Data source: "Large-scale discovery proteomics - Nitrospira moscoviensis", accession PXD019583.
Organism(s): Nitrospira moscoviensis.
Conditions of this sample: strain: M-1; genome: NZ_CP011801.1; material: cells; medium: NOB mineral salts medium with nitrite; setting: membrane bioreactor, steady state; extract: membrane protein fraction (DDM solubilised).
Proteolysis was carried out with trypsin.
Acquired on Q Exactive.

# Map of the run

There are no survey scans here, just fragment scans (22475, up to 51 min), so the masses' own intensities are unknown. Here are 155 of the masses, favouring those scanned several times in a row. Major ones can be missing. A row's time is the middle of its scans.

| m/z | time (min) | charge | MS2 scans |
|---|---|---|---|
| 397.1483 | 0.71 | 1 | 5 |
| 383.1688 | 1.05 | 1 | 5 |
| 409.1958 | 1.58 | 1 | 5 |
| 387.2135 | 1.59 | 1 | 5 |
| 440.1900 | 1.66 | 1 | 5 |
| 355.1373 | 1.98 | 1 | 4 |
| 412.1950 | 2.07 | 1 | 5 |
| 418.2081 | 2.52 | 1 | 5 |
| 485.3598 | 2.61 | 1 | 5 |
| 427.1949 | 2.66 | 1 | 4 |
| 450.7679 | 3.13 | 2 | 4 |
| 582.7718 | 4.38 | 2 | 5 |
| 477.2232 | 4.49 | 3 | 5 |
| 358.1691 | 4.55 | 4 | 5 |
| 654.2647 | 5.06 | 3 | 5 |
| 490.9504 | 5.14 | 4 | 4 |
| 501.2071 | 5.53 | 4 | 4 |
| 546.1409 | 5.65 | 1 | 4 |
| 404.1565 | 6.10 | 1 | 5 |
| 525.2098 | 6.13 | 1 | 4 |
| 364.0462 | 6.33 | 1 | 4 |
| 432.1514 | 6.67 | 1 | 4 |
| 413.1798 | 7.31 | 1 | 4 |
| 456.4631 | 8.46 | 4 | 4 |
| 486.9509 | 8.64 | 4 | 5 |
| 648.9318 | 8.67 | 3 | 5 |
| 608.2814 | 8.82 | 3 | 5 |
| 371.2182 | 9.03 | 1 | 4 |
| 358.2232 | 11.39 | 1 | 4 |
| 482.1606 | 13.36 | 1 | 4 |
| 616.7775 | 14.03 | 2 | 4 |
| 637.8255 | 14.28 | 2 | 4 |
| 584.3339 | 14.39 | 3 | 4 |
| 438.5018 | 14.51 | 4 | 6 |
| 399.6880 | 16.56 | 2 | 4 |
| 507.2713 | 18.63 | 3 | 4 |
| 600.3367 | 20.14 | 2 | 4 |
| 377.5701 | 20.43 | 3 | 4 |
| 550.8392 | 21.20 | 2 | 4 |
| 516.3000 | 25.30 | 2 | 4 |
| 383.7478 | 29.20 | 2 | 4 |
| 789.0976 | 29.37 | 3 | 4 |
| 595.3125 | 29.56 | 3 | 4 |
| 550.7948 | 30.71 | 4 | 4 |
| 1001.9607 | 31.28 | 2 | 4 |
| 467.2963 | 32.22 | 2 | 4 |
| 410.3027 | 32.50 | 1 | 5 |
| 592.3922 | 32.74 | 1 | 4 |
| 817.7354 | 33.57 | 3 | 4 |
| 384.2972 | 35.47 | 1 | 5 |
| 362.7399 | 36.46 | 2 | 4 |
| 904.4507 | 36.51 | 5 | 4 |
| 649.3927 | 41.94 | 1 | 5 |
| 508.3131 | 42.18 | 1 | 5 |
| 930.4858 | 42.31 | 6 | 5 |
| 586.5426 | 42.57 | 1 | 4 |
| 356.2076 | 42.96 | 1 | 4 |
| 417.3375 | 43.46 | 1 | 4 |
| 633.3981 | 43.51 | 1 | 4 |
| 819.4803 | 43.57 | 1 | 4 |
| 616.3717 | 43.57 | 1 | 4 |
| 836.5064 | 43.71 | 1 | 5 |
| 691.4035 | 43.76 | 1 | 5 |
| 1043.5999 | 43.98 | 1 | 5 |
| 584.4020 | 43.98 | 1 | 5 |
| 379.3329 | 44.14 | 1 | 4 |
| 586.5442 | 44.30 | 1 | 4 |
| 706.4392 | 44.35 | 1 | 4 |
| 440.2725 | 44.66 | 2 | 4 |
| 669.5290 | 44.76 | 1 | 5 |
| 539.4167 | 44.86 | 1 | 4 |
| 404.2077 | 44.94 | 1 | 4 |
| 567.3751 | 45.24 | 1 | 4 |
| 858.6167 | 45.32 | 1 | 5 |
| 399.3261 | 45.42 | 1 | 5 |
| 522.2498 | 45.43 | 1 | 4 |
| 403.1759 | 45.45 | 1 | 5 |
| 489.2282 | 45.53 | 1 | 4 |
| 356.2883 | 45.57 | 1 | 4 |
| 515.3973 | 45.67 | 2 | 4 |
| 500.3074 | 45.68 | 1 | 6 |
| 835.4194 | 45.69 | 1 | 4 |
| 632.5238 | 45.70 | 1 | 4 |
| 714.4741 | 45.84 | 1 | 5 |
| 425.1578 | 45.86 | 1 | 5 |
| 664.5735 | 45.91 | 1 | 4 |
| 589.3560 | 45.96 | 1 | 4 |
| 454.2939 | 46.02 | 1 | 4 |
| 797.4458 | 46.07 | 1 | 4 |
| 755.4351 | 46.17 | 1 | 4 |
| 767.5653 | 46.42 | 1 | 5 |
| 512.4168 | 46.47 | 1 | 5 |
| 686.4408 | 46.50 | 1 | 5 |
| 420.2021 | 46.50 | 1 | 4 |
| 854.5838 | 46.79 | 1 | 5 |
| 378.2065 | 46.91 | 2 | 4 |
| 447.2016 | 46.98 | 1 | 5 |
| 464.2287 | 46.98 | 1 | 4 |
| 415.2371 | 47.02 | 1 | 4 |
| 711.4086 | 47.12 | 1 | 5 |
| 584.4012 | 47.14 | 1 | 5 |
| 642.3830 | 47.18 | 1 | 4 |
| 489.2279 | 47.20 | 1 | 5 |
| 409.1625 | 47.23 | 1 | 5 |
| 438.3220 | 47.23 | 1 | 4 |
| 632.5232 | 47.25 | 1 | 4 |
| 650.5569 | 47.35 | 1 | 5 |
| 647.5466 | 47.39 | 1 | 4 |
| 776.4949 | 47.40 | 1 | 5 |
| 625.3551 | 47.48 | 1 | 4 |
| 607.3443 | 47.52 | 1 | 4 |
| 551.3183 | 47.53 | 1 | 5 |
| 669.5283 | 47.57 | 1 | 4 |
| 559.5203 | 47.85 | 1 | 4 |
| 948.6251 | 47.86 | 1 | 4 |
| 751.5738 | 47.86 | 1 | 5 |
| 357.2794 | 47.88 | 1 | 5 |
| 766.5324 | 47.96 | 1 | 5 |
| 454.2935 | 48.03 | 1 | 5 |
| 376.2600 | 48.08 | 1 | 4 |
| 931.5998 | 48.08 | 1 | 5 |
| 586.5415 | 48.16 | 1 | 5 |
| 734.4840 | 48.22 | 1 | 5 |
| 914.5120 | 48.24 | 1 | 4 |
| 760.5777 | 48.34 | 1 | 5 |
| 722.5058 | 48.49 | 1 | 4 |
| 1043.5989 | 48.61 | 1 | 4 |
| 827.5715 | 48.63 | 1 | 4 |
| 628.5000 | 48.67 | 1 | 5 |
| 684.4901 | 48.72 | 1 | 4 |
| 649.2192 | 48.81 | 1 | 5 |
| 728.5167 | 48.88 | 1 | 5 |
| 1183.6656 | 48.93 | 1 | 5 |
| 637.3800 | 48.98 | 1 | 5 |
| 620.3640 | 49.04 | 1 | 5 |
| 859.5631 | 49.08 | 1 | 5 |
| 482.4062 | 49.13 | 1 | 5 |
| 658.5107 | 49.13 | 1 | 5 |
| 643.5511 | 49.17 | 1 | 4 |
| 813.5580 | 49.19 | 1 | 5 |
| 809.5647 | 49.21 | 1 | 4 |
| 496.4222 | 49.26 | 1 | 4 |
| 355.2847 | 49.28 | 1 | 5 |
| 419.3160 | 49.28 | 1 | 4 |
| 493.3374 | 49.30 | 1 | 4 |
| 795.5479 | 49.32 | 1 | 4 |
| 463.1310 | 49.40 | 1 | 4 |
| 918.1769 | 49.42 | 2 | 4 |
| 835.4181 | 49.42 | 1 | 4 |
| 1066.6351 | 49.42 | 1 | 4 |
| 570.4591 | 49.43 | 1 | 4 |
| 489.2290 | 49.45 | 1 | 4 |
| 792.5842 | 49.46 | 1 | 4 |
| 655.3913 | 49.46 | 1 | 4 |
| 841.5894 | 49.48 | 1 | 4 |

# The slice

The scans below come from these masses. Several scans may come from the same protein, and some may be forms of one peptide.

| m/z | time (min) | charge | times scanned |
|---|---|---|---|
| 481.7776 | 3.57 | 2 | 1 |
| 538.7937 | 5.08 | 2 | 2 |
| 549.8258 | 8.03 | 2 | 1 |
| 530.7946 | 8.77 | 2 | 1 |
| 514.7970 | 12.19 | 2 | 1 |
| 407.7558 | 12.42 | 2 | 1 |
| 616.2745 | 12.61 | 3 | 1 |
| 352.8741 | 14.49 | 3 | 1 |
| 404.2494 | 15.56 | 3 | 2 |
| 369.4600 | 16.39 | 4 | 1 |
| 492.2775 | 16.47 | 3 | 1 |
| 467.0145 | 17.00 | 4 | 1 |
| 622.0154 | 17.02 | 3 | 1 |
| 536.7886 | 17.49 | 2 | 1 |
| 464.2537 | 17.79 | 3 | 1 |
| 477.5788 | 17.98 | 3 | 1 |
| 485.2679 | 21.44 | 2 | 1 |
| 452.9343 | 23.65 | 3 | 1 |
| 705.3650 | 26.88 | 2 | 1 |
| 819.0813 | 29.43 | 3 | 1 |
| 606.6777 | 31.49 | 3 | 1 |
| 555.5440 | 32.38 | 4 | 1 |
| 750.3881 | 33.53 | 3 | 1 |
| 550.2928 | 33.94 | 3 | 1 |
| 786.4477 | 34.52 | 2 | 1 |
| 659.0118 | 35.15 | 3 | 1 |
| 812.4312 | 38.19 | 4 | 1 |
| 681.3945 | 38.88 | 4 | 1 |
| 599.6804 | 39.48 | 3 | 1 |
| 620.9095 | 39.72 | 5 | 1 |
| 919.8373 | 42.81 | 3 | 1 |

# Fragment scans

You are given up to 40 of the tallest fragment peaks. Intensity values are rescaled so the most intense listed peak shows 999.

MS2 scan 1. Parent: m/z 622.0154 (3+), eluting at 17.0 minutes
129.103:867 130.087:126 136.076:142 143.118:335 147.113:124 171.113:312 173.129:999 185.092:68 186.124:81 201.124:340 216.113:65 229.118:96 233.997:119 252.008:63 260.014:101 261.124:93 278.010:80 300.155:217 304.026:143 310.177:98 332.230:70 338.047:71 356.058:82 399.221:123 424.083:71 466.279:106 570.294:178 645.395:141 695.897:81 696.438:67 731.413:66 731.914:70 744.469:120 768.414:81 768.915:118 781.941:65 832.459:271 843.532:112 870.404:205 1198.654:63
Candidates:
* TVTTATLSGVRPVDRYK | highly likely, 90%
Ions assigned: 147.113 -> y1 +K; 310.177 -> y2 +Y; 466.279 -> y3 +R; 695.897 -> y12++; 731.413 -> y13++ +A; 781.941 -> y14++ +T; 832.459 -> y15++ +T; 201.124 -> b2 +TV; 129.103 -> y1-H2O; 130.087 -> y1-NH3; 173.129 -> a2; 136.076 -> Imm-Y; 731.914 -> y13++ isotope

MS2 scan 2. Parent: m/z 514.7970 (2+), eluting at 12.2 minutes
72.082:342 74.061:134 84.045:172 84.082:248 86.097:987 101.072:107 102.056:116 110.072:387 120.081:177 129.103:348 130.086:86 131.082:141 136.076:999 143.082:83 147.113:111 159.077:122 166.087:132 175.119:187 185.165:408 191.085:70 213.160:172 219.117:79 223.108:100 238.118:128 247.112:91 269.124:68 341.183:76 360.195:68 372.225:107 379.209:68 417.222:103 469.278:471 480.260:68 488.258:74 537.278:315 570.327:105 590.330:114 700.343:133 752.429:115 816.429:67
Candidates:
* IVM(ox)VTPPQK | almost certain, 99%
Ions assigned: 147.113 -> y1 +K; 372.225 -> y3 +PQ; 469.278 -> y4 +P; 570.327 -> y5 +T; 816.429 -> y7 +M(ox)V; 213.160 -> b2 +IV; 360.195 -> b3 +M(ox); 129.103 -> y1-H2O; 130.086 -> y1-NH3; 752.429 -> y7-CH4SO; 185.165 -> a2; 72.082 -> Imm-V; 74.061 -> Imm-T; 84.045 -> Imm-Q-NH3; 84.082 -> Imm-K-NH3; 86.097 -> Imm-L/I; 101.072 -> Imm-Q

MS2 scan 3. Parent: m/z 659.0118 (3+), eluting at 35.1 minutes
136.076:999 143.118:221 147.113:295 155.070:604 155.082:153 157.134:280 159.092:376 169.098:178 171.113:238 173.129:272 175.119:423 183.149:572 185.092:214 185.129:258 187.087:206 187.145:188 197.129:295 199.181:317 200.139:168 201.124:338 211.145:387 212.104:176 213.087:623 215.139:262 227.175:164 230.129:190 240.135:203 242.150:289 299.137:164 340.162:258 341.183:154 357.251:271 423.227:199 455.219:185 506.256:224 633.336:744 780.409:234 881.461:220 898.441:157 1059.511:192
Candidates:
* SGITAPLPDIETFPNQFK | about even, 60%
Ions assigned: 147.113 -> y1 +K; 633.336 -> y5; 780.409 -> y6 +F; 881.461 -> y7 +T; 240.135 -> b3-H2O; 341.183 -> b4-H2O

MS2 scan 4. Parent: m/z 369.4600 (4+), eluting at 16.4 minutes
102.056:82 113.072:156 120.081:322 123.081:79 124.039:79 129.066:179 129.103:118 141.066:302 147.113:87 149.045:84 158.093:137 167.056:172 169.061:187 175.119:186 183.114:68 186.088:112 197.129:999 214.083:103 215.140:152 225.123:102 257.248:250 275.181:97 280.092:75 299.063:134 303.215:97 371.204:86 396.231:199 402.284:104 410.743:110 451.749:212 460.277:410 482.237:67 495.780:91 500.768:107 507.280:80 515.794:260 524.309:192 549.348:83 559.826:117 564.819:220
Candidates:
* ELNAQVRDFVRK | almost certain, 99%
Ions assigned: 147.113 -> y1 +K; 303.215 -> y2 +R; 402.284 -> y3 +V; 549.348 -> y4 +F; 275.181 -> y4++; 410.743 -> y6++ +RD; 460.277 -> y7++ +V; 524.309 -> y8++ +Q; 559.826 -> y9++ +A; 129.103 -> y1-H2O; 515.794 -> y8-NH3++; 225.123 -> b2-H2O; 102.056 -> a1; 215.140 -> a2; 371.204 -> VRD internal; 120.081 -> Imm-F

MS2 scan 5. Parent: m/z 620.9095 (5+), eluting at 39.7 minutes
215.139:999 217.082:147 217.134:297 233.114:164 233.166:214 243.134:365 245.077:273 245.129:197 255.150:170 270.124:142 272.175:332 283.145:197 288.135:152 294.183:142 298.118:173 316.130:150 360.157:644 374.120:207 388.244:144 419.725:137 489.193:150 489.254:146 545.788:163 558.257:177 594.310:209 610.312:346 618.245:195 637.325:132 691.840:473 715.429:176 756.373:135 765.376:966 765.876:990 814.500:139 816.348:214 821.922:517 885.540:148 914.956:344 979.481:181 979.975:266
Candidates:
* ITPTPFDEEIEWIFYELWHHEGRR | highly likely, 90%
Ions assigned: 388.244 -> y3 +GRR; 489.254 -> y7++; 545.788 -> y8++ +L; 610.312 -> y9++ +E; 691.840 -> y10++ +Y; 765.376 -> y11++ +F; 821.922 -> y12++ +I; 914.956 -> y13++ +W; 979.481 -> y14++ +E; 215.139 -> b2 +IT; 637.325 -> y5-NH3; 756.373 -> y11-H2O++; 294.183 -> b3-H2O; 217.082 -> DE-CO internal; 217.134 -> PF-CO internal; 243.134 -> EI internal; 245.077 -> DE internal; 245.129 -> PF internal; 288.135 -> EW-CO internal; 298.118 -> EW-H2O internal; 316.130 -> EW internal; 360.157 -> PFD internal; 374.120 -> DEE internal; 558.257 -> EIEW internal; 618.245 -> PFDEE internal; 765.876 -> y11++ isotope; 979.975 -> y14++ isotope

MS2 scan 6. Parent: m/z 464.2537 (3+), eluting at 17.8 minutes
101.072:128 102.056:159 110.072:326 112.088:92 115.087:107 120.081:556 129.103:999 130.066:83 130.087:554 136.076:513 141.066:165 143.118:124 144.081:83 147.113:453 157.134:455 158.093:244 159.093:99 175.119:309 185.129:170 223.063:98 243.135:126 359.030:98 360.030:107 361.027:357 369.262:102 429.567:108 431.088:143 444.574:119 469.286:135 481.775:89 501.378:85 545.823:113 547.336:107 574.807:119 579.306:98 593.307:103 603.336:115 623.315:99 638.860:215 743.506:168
Candidates:
* NADRLFERLEK | highly likely, 90%
Ions assigned: 147.113 -> y1 +K; 545.823 -> y8++; 603.336 -> y9++ +D; 638.860 -> y10++ +A; 129.103 -> y1-H2O; 130.087 -> y1-NH3; 130.066 -> y2-NH3++; 158.093 -> a2; 102.056 -> Imm-E; 112.088 -> Imm-R-NH3; 120.081 -> Imm-F

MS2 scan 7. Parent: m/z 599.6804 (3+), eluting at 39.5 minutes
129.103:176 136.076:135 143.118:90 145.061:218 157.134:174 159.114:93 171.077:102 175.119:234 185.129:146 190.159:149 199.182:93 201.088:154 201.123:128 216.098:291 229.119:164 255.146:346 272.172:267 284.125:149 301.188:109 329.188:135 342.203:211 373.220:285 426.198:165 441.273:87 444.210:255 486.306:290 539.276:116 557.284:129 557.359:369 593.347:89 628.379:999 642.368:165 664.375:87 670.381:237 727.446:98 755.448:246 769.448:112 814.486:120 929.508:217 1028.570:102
Candidates:
* SGAIDLIVVDSVAALTPR | highly likely, 90%
Ions assigned: 175.119 -> y1 +R; 272.172 -> y2 +P; 373.220 -> y3 +T; 486.306 -> y4 +L; 628.379 -> y6 +AA; 727.446 -> y7 +V; 814.486 -> y8 +S; 929.508 -> y9 +D; 1028.570 -> y10 +V; 145.061 -> b2 +SG; 216.098 -> b3 +A; 444.210 -> b5 +ID; 670.381 -> b7 +LI; 769.448 -> b8 +V; 255.146 -> y2-NH3; 426.198 -> b5-H2O; 157.134 -> AI-CO internal; 185.129 -> AI internal; 201.123 -> ID-CO internal; 229.119 -> ID internal; 342.203 -> IDL internal; 441.273 -> DLIV internal

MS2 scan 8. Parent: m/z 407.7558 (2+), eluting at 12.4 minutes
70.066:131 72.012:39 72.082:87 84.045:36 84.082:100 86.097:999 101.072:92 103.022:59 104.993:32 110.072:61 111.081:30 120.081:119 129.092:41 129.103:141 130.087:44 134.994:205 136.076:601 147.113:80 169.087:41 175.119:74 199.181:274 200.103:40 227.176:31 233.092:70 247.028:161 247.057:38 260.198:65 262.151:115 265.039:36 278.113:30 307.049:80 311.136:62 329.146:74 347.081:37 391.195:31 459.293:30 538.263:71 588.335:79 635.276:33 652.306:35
Candidates:
* LIEAQLK | almost certain, 98%
Ions assigned: 147.113 -> y1 +K; 260.198 -> y2 +L; 459.293 -> y4 +AQ; 588.335 -> y5 +E; 227.176 -> b2 +LI; 129.103 -> y1-H2O; 130.087 -> y1-NH3; 199.181 -> a2; 311.136 -> EAQ-H2O internal; 329.146 -> EAQ internal; 84.045 -> Imm-E-H2O; 84.082 -> Imm-K-NH3; 86.097 -> Imm-L/I; 101.072 -> Imm-Q

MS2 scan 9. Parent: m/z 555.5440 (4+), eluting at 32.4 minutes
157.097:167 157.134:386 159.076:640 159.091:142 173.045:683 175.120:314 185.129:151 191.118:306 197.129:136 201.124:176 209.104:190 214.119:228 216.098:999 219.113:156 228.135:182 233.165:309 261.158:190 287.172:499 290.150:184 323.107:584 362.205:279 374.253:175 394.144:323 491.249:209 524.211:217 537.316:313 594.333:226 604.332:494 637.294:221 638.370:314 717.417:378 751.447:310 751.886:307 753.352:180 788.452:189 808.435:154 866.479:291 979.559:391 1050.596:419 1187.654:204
Candidates:
* TGGVAAFIDAEHALDLTYARK | almost certain, 99%
Ions assigned: 374.253 -> y3 +ARK; 537.316 -> y4 +Y; 638.370 -> y5 +T; 751.447 -> y6 +L; 866.479 -> y7 +D; 979.559 -> y8 +L; 1050.596 -> y9 +A; 1187.654 -> y10 +H; 594.333 -> y10++; 751.886 -> y13++ +DAE; 808.435 -> y14++ +I; 159.076 -> b2 +TG; 216.098 -> b3 +G; 214.119 -> GGV internal; 228.135 -> GVA internal; 290.150 -> AAF internal

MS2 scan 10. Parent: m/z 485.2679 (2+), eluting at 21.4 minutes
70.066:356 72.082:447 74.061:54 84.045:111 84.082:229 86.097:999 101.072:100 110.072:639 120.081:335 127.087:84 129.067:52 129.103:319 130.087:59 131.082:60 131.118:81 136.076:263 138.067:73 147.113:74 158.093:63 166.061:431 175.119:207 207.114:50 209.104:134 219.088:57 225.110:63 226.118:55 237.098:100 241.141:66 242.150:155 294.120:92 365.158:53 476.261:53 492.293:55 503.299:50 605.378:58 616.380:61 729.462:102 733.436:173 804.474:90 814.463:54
Candidates:
* (fo)-HAGALFLGR | highly likely, 90%
Ions assigned: 175.119 -> y1 +R; 492.293 -> y4 +FLG; 605.378 -> y5 +L; 733.436 -> y7 +GA; 804.474 -> y8 +A; 166.061 -> b1 +(fo)-H; 237.098 -> b2 +A; 294.120 -> b3 +G; 365.158 -> b4 +A; 158.093 -> y1-NH3; 219.088 -> b2-H2O; 138.067 -> a1; 209.104 -> a2; 476.261 -> prec-H2O++; 101.072 -> AG-CO internal; 129.067 -> AG internal; 242.150 -> GAL internal; 86.097 -> Imm-L/I; 110.072 -> Imm-H; 120.081 -> Imm-F

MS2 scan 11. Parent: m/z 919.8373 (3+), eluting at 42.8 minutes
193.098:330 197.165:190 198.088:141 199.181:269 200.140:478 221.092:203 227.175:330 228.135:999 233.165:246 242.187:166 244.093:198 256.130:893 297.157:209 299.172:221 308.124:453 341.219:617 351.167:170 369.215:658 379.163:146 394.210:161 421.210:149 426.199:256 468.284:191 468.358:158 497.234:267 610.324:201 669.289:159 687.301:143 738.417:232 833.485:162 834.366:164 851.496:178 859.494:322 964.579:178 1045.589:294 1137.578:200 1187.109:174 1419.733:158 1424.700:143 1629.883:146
Candidates: none found

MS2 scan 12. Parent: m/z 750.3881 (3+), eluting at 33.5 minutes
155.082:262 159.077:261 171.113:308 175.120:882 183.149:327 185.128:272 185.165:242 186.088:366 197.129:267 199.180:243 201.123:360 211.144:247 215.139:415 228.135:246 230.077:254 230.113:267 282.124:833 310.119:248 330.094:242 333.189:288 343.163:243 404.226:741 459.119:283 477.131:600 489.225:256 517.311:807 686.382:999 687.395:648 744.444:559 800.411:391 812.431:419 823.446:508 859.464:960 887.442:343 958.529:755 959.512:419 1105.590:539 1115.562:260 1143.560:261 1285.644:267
Candidates:
* M(ox)NARPTISAGQFVDNLLATGR as its M+1 isotope | almost certain, 98%
Ions assigned: 175.120 -> y1 +R; 333.189 -> y3 +TG; 404.226 -> y4 +A; 517.311 -> y5 +L; 744.444 -> y7 +NL; 859.464 -> y8 +D; 958.529 -> y9 +V; 489.225 -> b4; 800.411 -> b7 +PTI; 887.442 -> b8 +S; 1143.560 -> b11 +AGQ; 823.446 -> b8-CH4SO; 1115.562 -> a11; 159.077 -> SA internal; 185.128 -> LA internal; 186.088 -> NA internal; 197.129 -> TI-H2O internal; 201.123 -> IS internal; 215.139 -> TI internal; 228.135 -> NL internal; 230.077 -> DN internal; 230.113 -> ATG internal; 343.163 -> DNL internal

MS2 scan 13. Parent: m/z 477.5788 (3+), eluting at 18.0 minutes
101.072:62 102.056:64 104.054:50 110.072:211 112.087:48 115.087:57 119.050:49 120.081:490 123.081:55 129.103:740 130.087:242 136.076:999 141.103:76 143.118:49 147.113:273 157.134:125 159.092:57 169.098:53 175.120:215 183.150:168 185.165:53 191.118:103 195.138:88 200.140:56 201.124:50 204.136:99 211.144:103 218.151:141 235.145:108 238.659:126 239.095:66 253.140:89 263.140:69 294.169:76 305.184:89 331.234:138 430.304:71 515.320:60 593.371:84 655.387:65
Candidates:
* DDKTNTYYVLAK | highly likely, 90%
Ions assigned: 147.113 -> y1 +K; 218.151 -> y2 +A; 331.234 -> y3 +L; 430.304 -> y4 +V; 593.371 -> y5 +Y; 129.103 -> y1-H2O; 130.087 -> y1-NH3; 200.140 -> y2-H2O; 201.124 -> y2-NH3; 136.076 -> Imm-Y

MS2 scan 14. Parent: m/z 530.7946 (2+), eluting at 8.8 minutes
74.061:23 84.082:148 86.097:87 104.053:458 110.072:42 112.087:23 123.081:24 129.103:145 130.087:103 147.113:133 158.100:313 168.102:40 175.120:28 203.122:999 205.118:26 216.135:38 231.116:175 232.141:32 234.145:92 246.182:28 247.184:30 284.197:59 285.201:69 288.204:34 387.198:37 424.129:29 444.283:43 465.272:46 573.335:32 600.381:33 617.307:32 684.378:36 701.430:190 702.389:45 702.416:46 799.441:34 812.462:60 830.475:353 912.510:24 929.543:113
Candidates:
* MVETRPLSK | almost certain, 99%
Ions assigned: 147.113 -> y1 +K; 234.145 -> y2 +S; 444.283 -> y4 +PL; 600.381 -> y5 +R; 701.430 -> y6 +T; 830.475 -> y7 +E; 929.543 -> y8 +V; 465.272 -> y8++; 231.116 -> b2 +MV; 617.307 -> b5 +ETR; 129.103 -> y1-H2O; 130.087 -> y1-NH3; 216.135 -> y2-H2O; 812.462 -> y7-H2O; 912.510 -> y8-NH3; 203.122 -> a2; 387.198 -> ETR internal; 74.061 -> Imm-T; 84.082 -> Imm-K-NH3; 86.097 -> Imm-L/I; 104.053 -> Imm-M; 112.087 -> Imm-R-NH3

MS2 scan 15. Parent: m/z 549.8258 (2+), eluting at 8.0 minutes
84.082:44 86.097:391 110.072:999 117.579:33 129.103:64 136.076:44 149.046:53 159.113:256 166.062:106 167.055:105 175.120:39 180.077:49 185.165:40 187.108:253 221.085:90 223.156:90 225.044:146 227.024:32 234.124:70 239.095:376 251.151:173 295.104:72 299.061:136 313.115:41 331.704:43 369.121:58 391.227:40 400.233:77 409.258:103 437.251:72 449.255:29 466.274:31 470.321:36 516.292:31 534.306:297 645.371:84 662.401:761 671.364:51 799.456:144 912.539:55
Candidates:
* SVIHPVYRK | almost certain, 99%
Ions assigned: 466.274 -> y3 +YRK; 662.401 -> y5 +PV; 331.704 -> y5++; 799.456 -> y6 +H; 400.233 -> y6++; 912.539 -> y7 +I; 187.108 -> b2 +SV; 437.251 -> b4 +IH; 534.306 -> b5 +P; 129.103 -> y1-H2O; 449.255 -> y3-NH3; 645.371 -> y5-NH3; 516.292 -> b5-H2O; 159.113 -> a2; 409.258 -> a4; 223.156 -> IH-CO internal; 251.151 -> IH internal; 84.082 -> Imm-K-NH3; 86.097 -> Imm-L/I; 110.072 -> Imm-H; 136.076 -> Imm-Y

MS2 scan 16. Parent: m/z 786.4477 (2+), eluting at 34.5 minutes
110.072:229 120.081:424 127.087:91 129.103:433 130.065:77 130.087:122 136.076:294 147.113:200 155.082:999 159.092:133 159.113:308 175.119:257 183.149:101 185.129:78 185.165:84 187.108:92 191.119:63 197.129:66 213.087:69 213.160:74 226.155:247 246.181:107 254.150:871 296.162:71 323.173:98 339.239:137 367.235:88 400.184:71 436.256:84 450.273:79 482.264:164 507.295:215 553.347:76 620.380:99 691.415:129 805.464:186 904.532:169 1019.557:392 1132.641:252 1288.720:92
Candidates:
* SVPGVIDVNALGGFVK | almost certain, 99%
Ions assigned: 147.113 -> y1 +K; 246.181 -> y2 +V; 450.273 -> y4 +GF; 507.295 -> y5 +G; 620.380 -> y6 +L; 691.415 -> y7 +A; 805.464 -> y8 +N; 904.532 -> y9 +V; 1019.557 -> y10 +D; 1132.641 -> y11 +I; 1288.720 -> y13 +GV; 187.108 -> b2 +SV; 129.103 -> y1-H2O; 130.087 -> y1-NH3; 323.173 -> b4-H2O; 159.113 -> a2; 254.150 -> VPG internal; 367.235 -> PGVI internal; 400.184 -> DVNA internal; 482.264 -> PGVID internal; 120.081 -> Imm-F

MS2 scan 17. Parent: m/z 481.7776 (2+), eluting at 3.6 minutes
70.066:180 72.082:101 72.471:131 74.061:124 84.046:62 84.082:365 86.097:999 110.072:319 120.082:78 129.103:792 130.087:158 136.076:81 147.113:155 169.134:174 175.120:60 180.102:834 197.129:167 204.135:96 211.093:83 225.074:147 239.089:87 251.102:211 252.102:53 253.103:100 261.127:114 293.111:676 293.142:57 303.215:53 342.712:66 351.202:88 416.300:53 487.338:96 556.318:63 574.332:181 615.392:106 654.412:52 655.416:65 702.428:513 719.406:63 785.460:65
Candidates:
* LM(ox)SQALRK | almost certain, 99%
Ions assigned: 147.113 -> y1 +K; 303.215 -> y2 +R; 416.300 -> y3 +L; 487.338 -> y4 +A; 615.392 -> y5 +Q; 702.428 -> y6 +S; 261.127 -> b2 +LM(ox); 129.103 -> y1-H2O; 130.087 -> y1-NH3; 342.712 -> y6-H2O++; 785.460 -> y7-CH4SO; 197.129 -> b2-CH4SO; 84.046 -> Imm-Q-NH3; 84.082 -> Imm-K-NH3; 86.097 -> Imm-L/I

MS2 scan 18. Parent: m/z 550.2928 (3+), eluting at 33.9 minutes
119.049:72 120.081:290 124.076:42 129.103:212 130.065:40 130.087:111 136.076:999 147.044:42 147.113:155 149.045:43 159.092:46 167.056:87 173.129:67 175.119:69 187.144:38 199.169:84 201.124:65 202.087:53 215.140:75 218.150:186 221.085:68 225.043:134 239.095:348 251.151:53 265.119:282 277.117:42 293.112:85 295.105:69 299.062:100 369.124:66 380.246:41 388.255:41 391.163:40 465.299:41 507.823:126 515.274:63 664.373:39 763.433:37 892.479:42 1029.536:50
Candidates:
* YELTLHEVFEAVAK | almost certain, 99%
Ions assigned: 147.113 -> y1 +K; 218.150 -> y2 +A; 388.255 -> y4 +AV; 664.373 -> y6 +FE; 763.433 -> y7 +V; 892.479 -> y8 +E; 1029.536 -> y9 +H; 515.274 -> y9++; 293.112 -> b2 +YE; 129.103 -> y1-H2O; 130.087 -> y1-NH3; 201.124 -> y2-NH3; 265.119 -> a2; 187.144 -> LT-CO internal; 215.140 -> LT internal; 251.151 -> LH internal; 277.117 -> FE internal; 120.081 -> Imm-F; 136.076 -> Imm-Y

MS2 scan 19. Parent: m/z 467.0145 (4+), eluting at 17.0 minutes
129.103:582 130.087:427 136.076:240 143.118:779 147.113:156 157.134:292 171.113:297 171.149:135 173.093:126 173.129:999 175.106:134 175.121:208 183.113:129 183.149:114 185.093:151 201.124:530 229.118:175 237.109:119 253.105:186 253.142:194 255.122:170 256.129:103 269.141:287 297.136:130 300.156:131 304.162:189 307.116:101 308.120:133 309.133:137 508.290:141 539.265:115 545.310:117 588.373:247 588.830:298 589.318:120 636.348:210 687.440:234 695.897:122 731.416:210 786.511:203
Candidates:
* TVTTATLSGVRPVDRYK as its M+1 isotope | highly likely, 90%
Ions assigned: 147.113 -> y1 +K; 545.310 -> y9++; 588.830 -> y10++ +S; 695.897 -> y12++ +TL; 731.416 -> y13++ +A; 201.124 -> b2 +TV; 129.103 -> y1-H2O; 130.087 -> y1-NH3; 508.290 -> y8-NH3++; 183.113 -> b2-H2O; 173.129 -> a2; 136.076 -> Imm-Y

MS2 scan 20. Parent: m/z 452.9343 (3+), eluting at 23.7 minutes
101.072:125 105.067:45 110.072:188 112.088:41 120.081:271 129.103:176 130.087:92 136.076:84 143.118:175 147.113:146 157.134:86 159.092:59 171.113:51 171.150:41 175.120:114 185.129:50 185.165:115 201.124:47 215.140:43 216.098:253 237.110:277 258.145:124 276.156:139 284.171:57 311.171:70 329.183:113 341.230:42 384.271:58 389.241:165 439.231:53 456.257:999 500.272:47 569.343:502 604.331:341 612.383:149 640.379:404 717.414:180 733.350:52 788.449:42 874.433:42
Candidates:
* RALDLALSQIEK | almost certain, 99%
Ions assigned: 147.113 -> y1 +K; 276.156 -> y2 +E; 389.241 -> y3 +I; 604.331 -> y5 +SQ; 717.414 -> y6 +L; 788.449 -> y7 +A; 341.230 -> b3 +RAL; 456.257 -> b4 +D; 569.343 -> b5 +L; 640.379 -> b6 +A; 129.103 -> y1-H2O; 130.087 -> y1-NH3; 258.145 -> y2-H2O; 500.272 -> y4-NH3; 439.231 -> b4-NH3; 612.383 -> a6; 157.134 -> AL-CO internal; 185.129 -> AL internal; 201.124 -> LS internal; 216.098 -> SQ internal; 311.171 -> LSQ-H2O internal; 329.183 -> LSQ internal; 101.072 -> Imm-Q; 112.088 -> Imm-R-NH3

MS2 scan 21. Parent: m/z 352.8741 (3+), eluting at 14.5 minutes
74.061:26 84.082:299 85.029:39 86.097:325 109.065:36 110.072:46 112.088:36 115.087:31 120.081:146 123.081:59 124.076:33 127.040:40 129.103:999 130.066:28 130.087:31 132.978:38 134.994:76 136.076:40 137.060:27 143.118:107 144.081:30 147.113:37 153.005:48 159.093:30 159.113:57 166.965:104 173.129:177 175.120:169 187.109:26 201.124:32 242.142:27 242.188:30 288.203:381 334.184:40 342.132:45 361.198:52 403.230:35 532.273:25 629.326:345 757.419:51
Candidates:
* VSLKPEDLR | almost certain, 99%
Ions assigned: 175.120 -> y1 +R; 288.203 -> y2 +L; 403.230 -> y3 +D; 532.273 -> y4 +E; 629.326 -> y5 +P; 757.419 -> y6 +K; 187.109 -> b2 +VS; 159.113 -> a2; 342.132 -> PED internal; 84.082 -> Imm-K-NH3; 86.097 -> Imm-L/I; 112.088 -> Imm-R-NH3

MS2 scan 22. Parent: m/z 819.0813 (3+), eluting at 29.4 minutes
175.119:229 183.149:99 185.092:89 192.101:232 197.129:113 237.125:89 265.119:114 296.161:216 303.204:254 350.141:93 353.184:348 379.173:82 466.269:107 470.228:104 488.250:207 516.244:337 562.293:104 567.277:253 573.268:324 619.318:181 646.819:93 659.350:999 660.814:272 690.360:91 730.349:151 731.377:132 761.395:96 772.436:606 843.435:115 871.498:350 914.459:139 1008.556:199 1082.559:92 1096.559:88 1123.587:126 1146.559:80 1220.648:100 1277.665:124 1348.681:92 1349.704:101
Candidates:
* YTPPSVADYIAGPN(deam)HVLPTGGTAR | highly likely, 90%
Ions assigned: 175.119 -> y1 +R; 562.293 -> y6; 659.350 -> y7 +P; 772.436 -> y8 +L; 871.498 -> y9 +V; 1008.556 -> y10 +H; 1123.587 -> y11 +N(deam); 1220.648 -> y12 +P; 1277.665 -> y13 +G; 1348.681 -> y14 +A; 265.119 -> b2 +YT; 237.125 -> a2; 185.092 -> PS internal; 296.161 -> TPP internal; 470.228 -> PSVAD internal; 567.277 -> PPSVAD internal

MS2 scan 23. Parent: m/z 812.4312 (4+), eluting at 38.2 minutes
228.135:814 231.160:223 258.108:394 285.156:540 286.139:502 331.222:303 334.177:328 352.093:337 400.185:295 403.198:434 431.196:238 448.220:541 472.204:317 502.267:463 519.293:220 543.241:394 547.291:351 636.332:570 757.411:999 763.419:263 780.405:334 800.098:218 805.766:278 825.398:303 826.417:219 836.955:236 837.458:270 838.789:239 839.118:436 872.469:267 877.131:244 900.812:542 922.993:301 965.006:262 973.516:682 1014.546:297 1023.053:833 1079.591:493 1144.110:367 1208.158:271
Candidates:
* YGINVADVQEIVTTAIGGRPATQVFEGERR | almost certain, 99%
Ions assigned: 331.222 -> y2 +RR; 780.405 -> y14++; 836.955 -> y15++ +I; 872.469 -> y16++ +A; 922.993 -> y17++ +T; 973.516 -> y18++ +T; 1023.053 -> y19++ +V; 1079.591 -> y20++ +I; 1144.110 -> y21++ +E; 805.766 -> y22+++ +Q; 838.789 -> y23+++ +V; 877.131 -> y24+++ +D; 900.812 -> y25+++ +A; 757.411 -> y28++++ +INV; 334.177 -> b3 +YGI; 448.220 -> b4 +N; 547.291 -> b5 +V; 636.332 -> y11-H2O++; 965.006 -> y18-NH3++; 1014.546 -> y19-NH3++; 431.196 -> b4-NH3; 519.293 -> a5; 228.135 -> IN internal; 258.108 -> QE internal; 285.156 -> GIN internal; 286.139 -> VAD internal; 400.185 -> NVAD internal; 472.204 -> DVQE internal; 837.458 -> y15++ isotope; 839.118 -> y23+++ isotope

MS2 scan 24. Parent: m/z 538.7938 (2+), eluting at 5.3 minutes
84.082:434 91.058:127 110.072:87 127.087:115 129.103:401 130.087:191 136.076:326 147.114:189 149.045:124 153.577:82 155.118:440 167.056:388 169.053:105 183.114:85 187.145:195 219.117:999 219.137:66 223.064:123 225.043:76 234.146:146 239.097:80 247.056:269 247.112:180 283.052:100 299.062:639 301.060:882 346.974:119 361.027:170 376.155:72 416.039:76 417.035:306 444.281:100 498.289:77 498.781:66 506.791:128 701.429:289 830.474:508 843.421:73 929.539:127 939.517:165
Relative to scan 14, this peptide measures about 16.00 Da heavier. Recurring here: scan 14's y1, y2, y4, y6, y7 and y8. Moved by the same mass: that scan's b2 to 247.112.
Candidates:
* M(ox)VETRPLSK | almost certain, 99%
Ions assigned: 147.114 -> y1 +K; 234.146 -> y2 +S; 444.281 -> y4 +PL; 701.429 -> y6 +TR; 830.474 -> y7 +E; 929.539 -> y8 +V; 247.112 -> b2 +M(ox)V; 376.155 -> b3 +E; 129.103 -> y1-H2O; 130.087 -> y1-NH3; 183.114 -> b2-CH4SO; 219.117 -> a2; 506.791 -> prec-CH4SO++; 84.082 -> Imm-K-NH3

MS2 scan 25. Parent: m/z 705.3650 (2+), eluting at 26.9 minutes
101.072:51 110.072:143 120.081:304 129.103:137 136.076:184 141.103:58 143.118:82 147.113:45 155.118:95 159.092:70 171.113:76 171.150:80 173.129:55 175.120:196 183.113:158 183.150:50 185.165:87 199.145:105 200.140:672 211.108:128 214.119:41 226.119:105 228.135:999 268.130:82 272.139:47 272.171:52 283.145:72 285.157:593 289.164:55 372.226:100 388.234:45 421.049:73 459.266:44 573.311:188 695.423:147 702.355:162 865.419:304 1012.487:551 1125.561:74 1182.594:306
Candidates:
* NLGIFYENAVNR | almost certain, 99%
Ions assigned: 175.120 -> y1 +R; 289.164 -> y2 +N; 388.234 -> y3 +V; 459.266 -> y4 +A; 573.311 -> y5 +N; 702.355 -> y6 +E; 865.419 -> y7 +Y; 1012.487 -> y8 +F; 1182.594 -> y10 +GI; 228.135 -> b2 +NL; 285.157 -> b3 +G; 272.139 -> y2-NH3; 211.108 -> b2-NH3; 268.130 -> b3-NH3; 200.140 -> a2; 143.118 -> LG-CO internal; 171.113 -> LG internal; 214.119 -> VN internal; 120.081 -> Imm-F; 136.076 -> Imm-Y

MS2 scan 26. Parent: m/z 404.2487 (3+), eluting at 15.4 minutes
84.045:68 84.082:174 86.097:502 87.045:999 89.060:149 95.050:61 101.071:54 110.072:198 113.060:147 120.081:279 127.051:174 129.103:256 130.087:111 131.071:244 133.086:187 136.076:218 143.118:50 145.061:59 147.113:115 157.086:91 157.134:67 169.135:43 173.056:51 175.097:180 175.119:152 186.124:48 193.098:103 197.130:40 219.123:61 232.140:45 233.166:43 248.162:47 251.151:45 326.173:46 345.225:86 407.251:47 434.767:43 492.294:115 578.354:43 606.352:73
Against scan 10, the neutral mass is about 241.20 Da heavier. Recurring here: that scan's y1 and y4. Shifted by that mass: that scan's b4 to 606.352 (b6 here).
Candidates:
* IRHAGALFLGR | highly likely, 90%
Ions assigned: 175.119 -> y1 +R; 232.140 -> y2 +G; 345.225 -> y3 +L; 492.294 -> y4 +F; 407.251 -> b3 +IRH; 606.352 -> b6 +AGA; 578.354 -> a6; 86.097 -> Imm-L/I; 110.072 -> Imm-H; 120.081 -> Imm-F

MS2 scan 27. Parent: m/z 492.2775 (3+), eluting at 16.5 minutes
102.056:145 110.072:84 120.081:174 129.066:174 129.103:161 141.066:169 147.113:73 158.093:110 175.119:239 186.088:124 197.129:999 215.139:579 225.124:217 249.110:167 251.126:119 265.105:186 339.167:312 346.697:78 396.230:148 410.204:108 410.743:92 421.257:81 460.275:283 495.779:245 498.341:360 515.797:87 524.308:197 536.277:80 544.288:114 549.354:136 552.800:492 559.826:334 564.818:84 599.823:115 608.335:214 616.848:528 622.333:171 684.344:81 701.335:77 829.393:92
Same neutral mass as scan 4, at another charge and at about the same time. Recurring here: that scan's y1, y4, y6++, y7++, y8++ and y9++.
Candidates:
* ELNAQVRDFVRK | almost certain, 99%
Ions assigned: 147.113 -> y1 +K; 549.354 -> y4 +FVR; 410.743 -> y6++ +RD; 460.275 -> y7++ +V; 524.308 -> y8++ +Q; 559.826 -> y9++ +A; 616.848 -> y10++ +N; 129.103 -> y1-H2O; 515.797 -> y8-NH3++; 608.335 -> y10-NH3++; 225.124 -> b2-H2O; 339.167 -> b3-H2O; 410.204 -> b4-H2O; 102.056 -> a1; 215.139 -> a2; 158.093 -> NA-CO internal; 186.088 -> NA internal; 120.081 -> Imm-F

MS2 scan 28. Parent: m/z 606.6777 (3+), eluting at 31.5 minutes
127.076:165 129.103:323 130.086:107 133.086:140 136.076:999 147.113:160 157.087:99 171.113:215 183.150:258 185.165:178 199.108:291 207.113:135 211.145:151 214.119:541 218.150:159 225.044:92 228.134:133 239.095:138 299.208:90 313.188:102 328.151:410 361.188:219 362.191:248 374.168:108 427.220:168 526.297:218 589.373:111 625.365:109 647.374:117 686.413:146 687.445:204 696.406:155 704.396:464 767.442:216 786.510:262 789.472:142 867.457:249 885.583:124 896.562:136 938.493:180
Candidates:
* LGGVQAVAALAYGTNTIAK | almost certain, 99%
Ions assigned: 147.113 -> y1 +K; 218.150 -> y2 +A; 647.374 -> y6; 704.396 -> y7 +G; 867.457 -> y8 +Y; 938.493 -> y9 +A; 171.113 -> b2 +LG; 228.134 -> b3 +G; 526.297 -> b6 +VQA; 625.365 -> b7 +V; 696.406 -> b8 +A; 767.442 -> b9 +A; 129.103 -> y1-H2O; 130.086 -> y1-NH3; 214.119 -> GGV internal; 313.188 -> AVAA internal; 374.168 -> GTNT internal; 136.076 -> Imm-Y

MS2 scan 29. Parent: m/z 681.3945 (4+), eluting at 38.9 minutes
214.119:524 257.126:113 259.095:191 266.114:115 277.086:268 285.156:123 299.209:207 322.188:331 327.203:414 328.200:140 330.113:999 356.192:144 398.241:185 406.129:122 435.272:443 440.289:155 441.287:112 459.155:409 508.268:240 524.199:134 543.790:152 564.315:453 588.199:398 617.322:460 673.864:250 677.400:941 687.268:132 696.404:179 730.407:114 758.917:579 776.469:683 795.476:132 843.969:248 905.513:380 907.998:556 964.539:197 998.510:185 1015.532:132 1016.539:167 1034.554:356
Candidates:
* AAALIAGGAVIGAGLGLLFAPQTGAETRR | highly likely, 90%
Ions assigned: 1015.532 -> y9; 508.268 -> y9++; 543.790 -> y10++ +A; 617.322 -> y11++ +F; 673.864 -> y12++ +L; 730.407 -> y13++ +L; 758.917 -> y14++ +G; 843.969 -> y16++ +GL; 907.998 -> y18++ +GA; 964.539 -> y19++ +I; 214.119 -> b3 +AAA; 327.203 -> b4 +L; 440.289 -> b5 +I; 696.404 -> b9; 795.476 -> b10 +V; 998.510 -> y9-NH3; 299.209 -> a4; 257.126 -> AGGA internal; 285.156 -> GGAV internal; 1016.539 -> y9 isotope

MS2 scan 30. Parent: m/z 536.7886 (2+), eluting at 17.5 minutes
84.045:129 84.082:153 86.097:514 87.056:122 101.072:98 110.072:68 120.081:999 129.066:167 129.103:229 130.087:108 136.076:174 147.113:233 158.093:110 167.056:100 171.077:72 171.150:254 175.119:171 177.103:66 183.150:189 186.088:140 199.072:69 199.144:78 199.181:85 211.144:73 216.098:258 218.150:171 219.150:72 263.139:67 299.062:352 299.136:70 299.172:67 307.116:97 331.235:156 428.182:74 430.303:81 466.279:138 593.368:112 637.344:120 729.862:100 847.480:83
Against scan 13, the neutral mass is about 358.15 Da lighter. The peaks in common include scan 13's y1, y2, y3, y4 and y5.
Candidates:
* TNTYYVLAK | almost certain, 99%
Ions assigned: 147.113 -> y1 +K; 218.150 -> y2 +A; 331.235 -> y3 +L; 430.303 -> y4 +V; 593.368 -> y5 +Y; 216.098 -> b2 +TN; 129.103 -> y1-H2O; 130.087 -> y1-NH3; 199.072 -> b2-NH3; 299.136 -> b3-H2O; 428.182 -> TYY internal; 84.082 -> Imm-K-NH3; 86.097 -> Imm-L/I; 87.056 -> Imm-N; 136.076 -> Imm-Y

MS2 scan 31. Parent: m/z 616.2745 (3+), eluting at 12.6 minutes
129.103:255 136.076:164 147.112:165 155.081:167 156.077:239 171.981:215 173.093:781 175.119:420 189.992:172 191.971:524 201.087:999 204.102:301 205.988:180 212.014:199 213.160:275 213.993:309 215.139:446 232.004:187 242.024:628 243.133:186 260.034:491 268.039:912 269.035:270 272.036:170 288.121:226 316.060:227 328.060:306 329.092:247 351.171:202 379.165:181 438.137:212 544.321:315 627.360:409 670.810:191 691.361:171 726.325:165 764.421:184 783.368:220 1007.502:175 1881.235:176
Candidates:
* AEIEGEM(ox)GDAHM(ox)GLQAR | highly likely, 90%
Ions assigned: 175.119 -> y1 +R; 544.321 -> y5; 691.361 -> y6 +M(ox); 201.087 -> b2 +AE; 627.360 -> y6-CH4SO; 764.421 -> y7-CH4SO; 1007.502 -> y10-CH4SO; 173.093 -> a2

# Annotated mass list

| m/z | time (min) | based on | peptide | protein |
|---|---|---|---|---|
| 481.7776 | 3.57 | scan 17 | LM(ox)SQALRK | recA |
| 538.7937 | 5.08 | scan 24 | M(ox)VETRPLSK | rpsQ |
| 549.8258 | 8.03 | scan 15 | SVIHPVYRK | rpsQ |
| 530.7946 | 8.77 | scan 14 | MVETRPLSK | rpsQ |
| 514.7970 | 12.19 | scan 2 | IVM(ox)VTPPQK | hisD |
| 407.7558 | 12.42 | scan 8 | LIEAQLK | hisD |
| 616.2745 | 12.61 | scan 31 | AEIEGEM(ox)GDAHM(ox)GLQAR | recA |
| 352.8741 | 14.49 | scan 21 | VSLKPEDLR | hisD |
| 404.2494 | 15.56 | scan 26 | IRHAGALFLGR | hisD |
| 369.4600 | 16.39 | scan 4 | ELNAQVRDFVRK | Lipoprotein (A0A0K2GG27) |
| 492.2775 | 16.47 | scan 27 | ELNAQVRDFVRK | Lipoprotein (A0A0K2GG27) |
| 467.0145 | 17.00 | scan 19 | TVTTATLSGVRPVDRYK as its M+1 isotope | Lipoprotein (A0A0K2GG27) |
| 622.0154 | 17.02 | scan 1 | TVTTATLSGVRPVDRYK | Lipoprotein (A0A0K2GG27) |
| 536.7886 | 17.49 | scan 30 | TNTYYVLAK | Lipoprotein (A0A0K2GG27) |
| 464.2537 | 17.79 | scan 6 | NADRLFERLEK | Lipoprotein (A0A0K2GG27) |
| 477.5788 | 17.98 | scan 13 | DDKTNTYYVLAK | Lipoprotein (A0A0K2GG27) |
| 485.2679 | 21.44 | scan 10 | (fo)-HAGALFLGR | hisD |
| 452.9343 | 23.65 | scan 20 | RALDLALSQIEK | recA |
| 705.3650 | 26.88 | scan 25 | NLGIFYENAVNR | queF |
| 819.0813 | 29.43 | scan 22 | YTPPSVADYIAGPN(deam)HVLPTGGTAR | hisD |
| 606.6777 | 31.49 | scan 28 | LGGVQAVAALAYGTNTIAK | hisD |
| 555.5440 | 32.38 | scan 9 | TGGVAAFIDAEHALDLTYARK | recA |
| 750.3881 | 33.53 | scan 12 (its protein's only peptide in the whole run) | M(ox)NARPTISAGQFVDNLLATGR as its M+1 isotope | Uncharacterized protein (A0A0K2GFZ0) (rests on one peptide) |
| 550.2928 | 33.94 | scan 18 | YELTLHEVFEAVAK | czcA |
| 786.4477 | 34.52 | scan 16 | SVPGVIDVNALGGFVK | czcA |
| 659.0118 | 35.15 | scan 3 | SGITAPLPDIETFPNQFK (uncertain) | queF, if the peptide is right |
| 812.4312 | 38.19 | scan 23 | YGINVADVQEIVTTAIGGRPATQVFEGERR | czcA |
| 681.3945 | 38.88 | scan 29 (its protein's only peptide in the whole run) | AAALIAGGAVIGAGLGLLFAPQTGAETRR | General stress protein (A0A0K2GCI8) (rests on one peptide) |
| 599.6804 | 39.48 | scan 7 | SGAIDLIVVDSVAALTPR | recA |
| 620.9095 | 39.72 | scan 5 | ITPTPFDEEIEWIFYELWHHEGRR | Putative octaheme cytochrome c (A0A0K2GA08) |
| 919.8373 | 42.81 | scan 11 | unknown | - |

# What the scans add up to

- Scans 1, 4, 6, 13, 19, 27 and 30: 5 peptides of Lipoprotein (NITMOv2_3178, A0A0K2GG27). These scans cover residues 115-143 and 158-180 of its 188 residues.
- Scans 2, 8, 10, 21, 22, 26 and 28: 7 peptides of Histidinol dehydrogenase (hisD, A0A0K2G8J1). These scans cover residues 58-66, 155-163, 185-203, 282-288 and 341-375 of its 427 residues.
- Scans 7, 9, 17, 20 and 31: 5 peptides of Protein RecA (recA, A0A0K2GE94). These scans cover residues 9-20, 88-108 and 137-179 of its 357 residues.
- Scans 14, 15 and 24: 2 peptides of Small ribosomal subunit protein uS17 (rpsQ, A0A0K2G9L5). These scans cover residues 30-38 and 63-71 of its 87 residues.
- Scans 16, 18 and 23: 3 peptides of Cation efflux system protein CzcA (czcA, A0A0K2GHG2). These scans cover residues 178-193, 207-220 and 739-768 of its 1044 residues.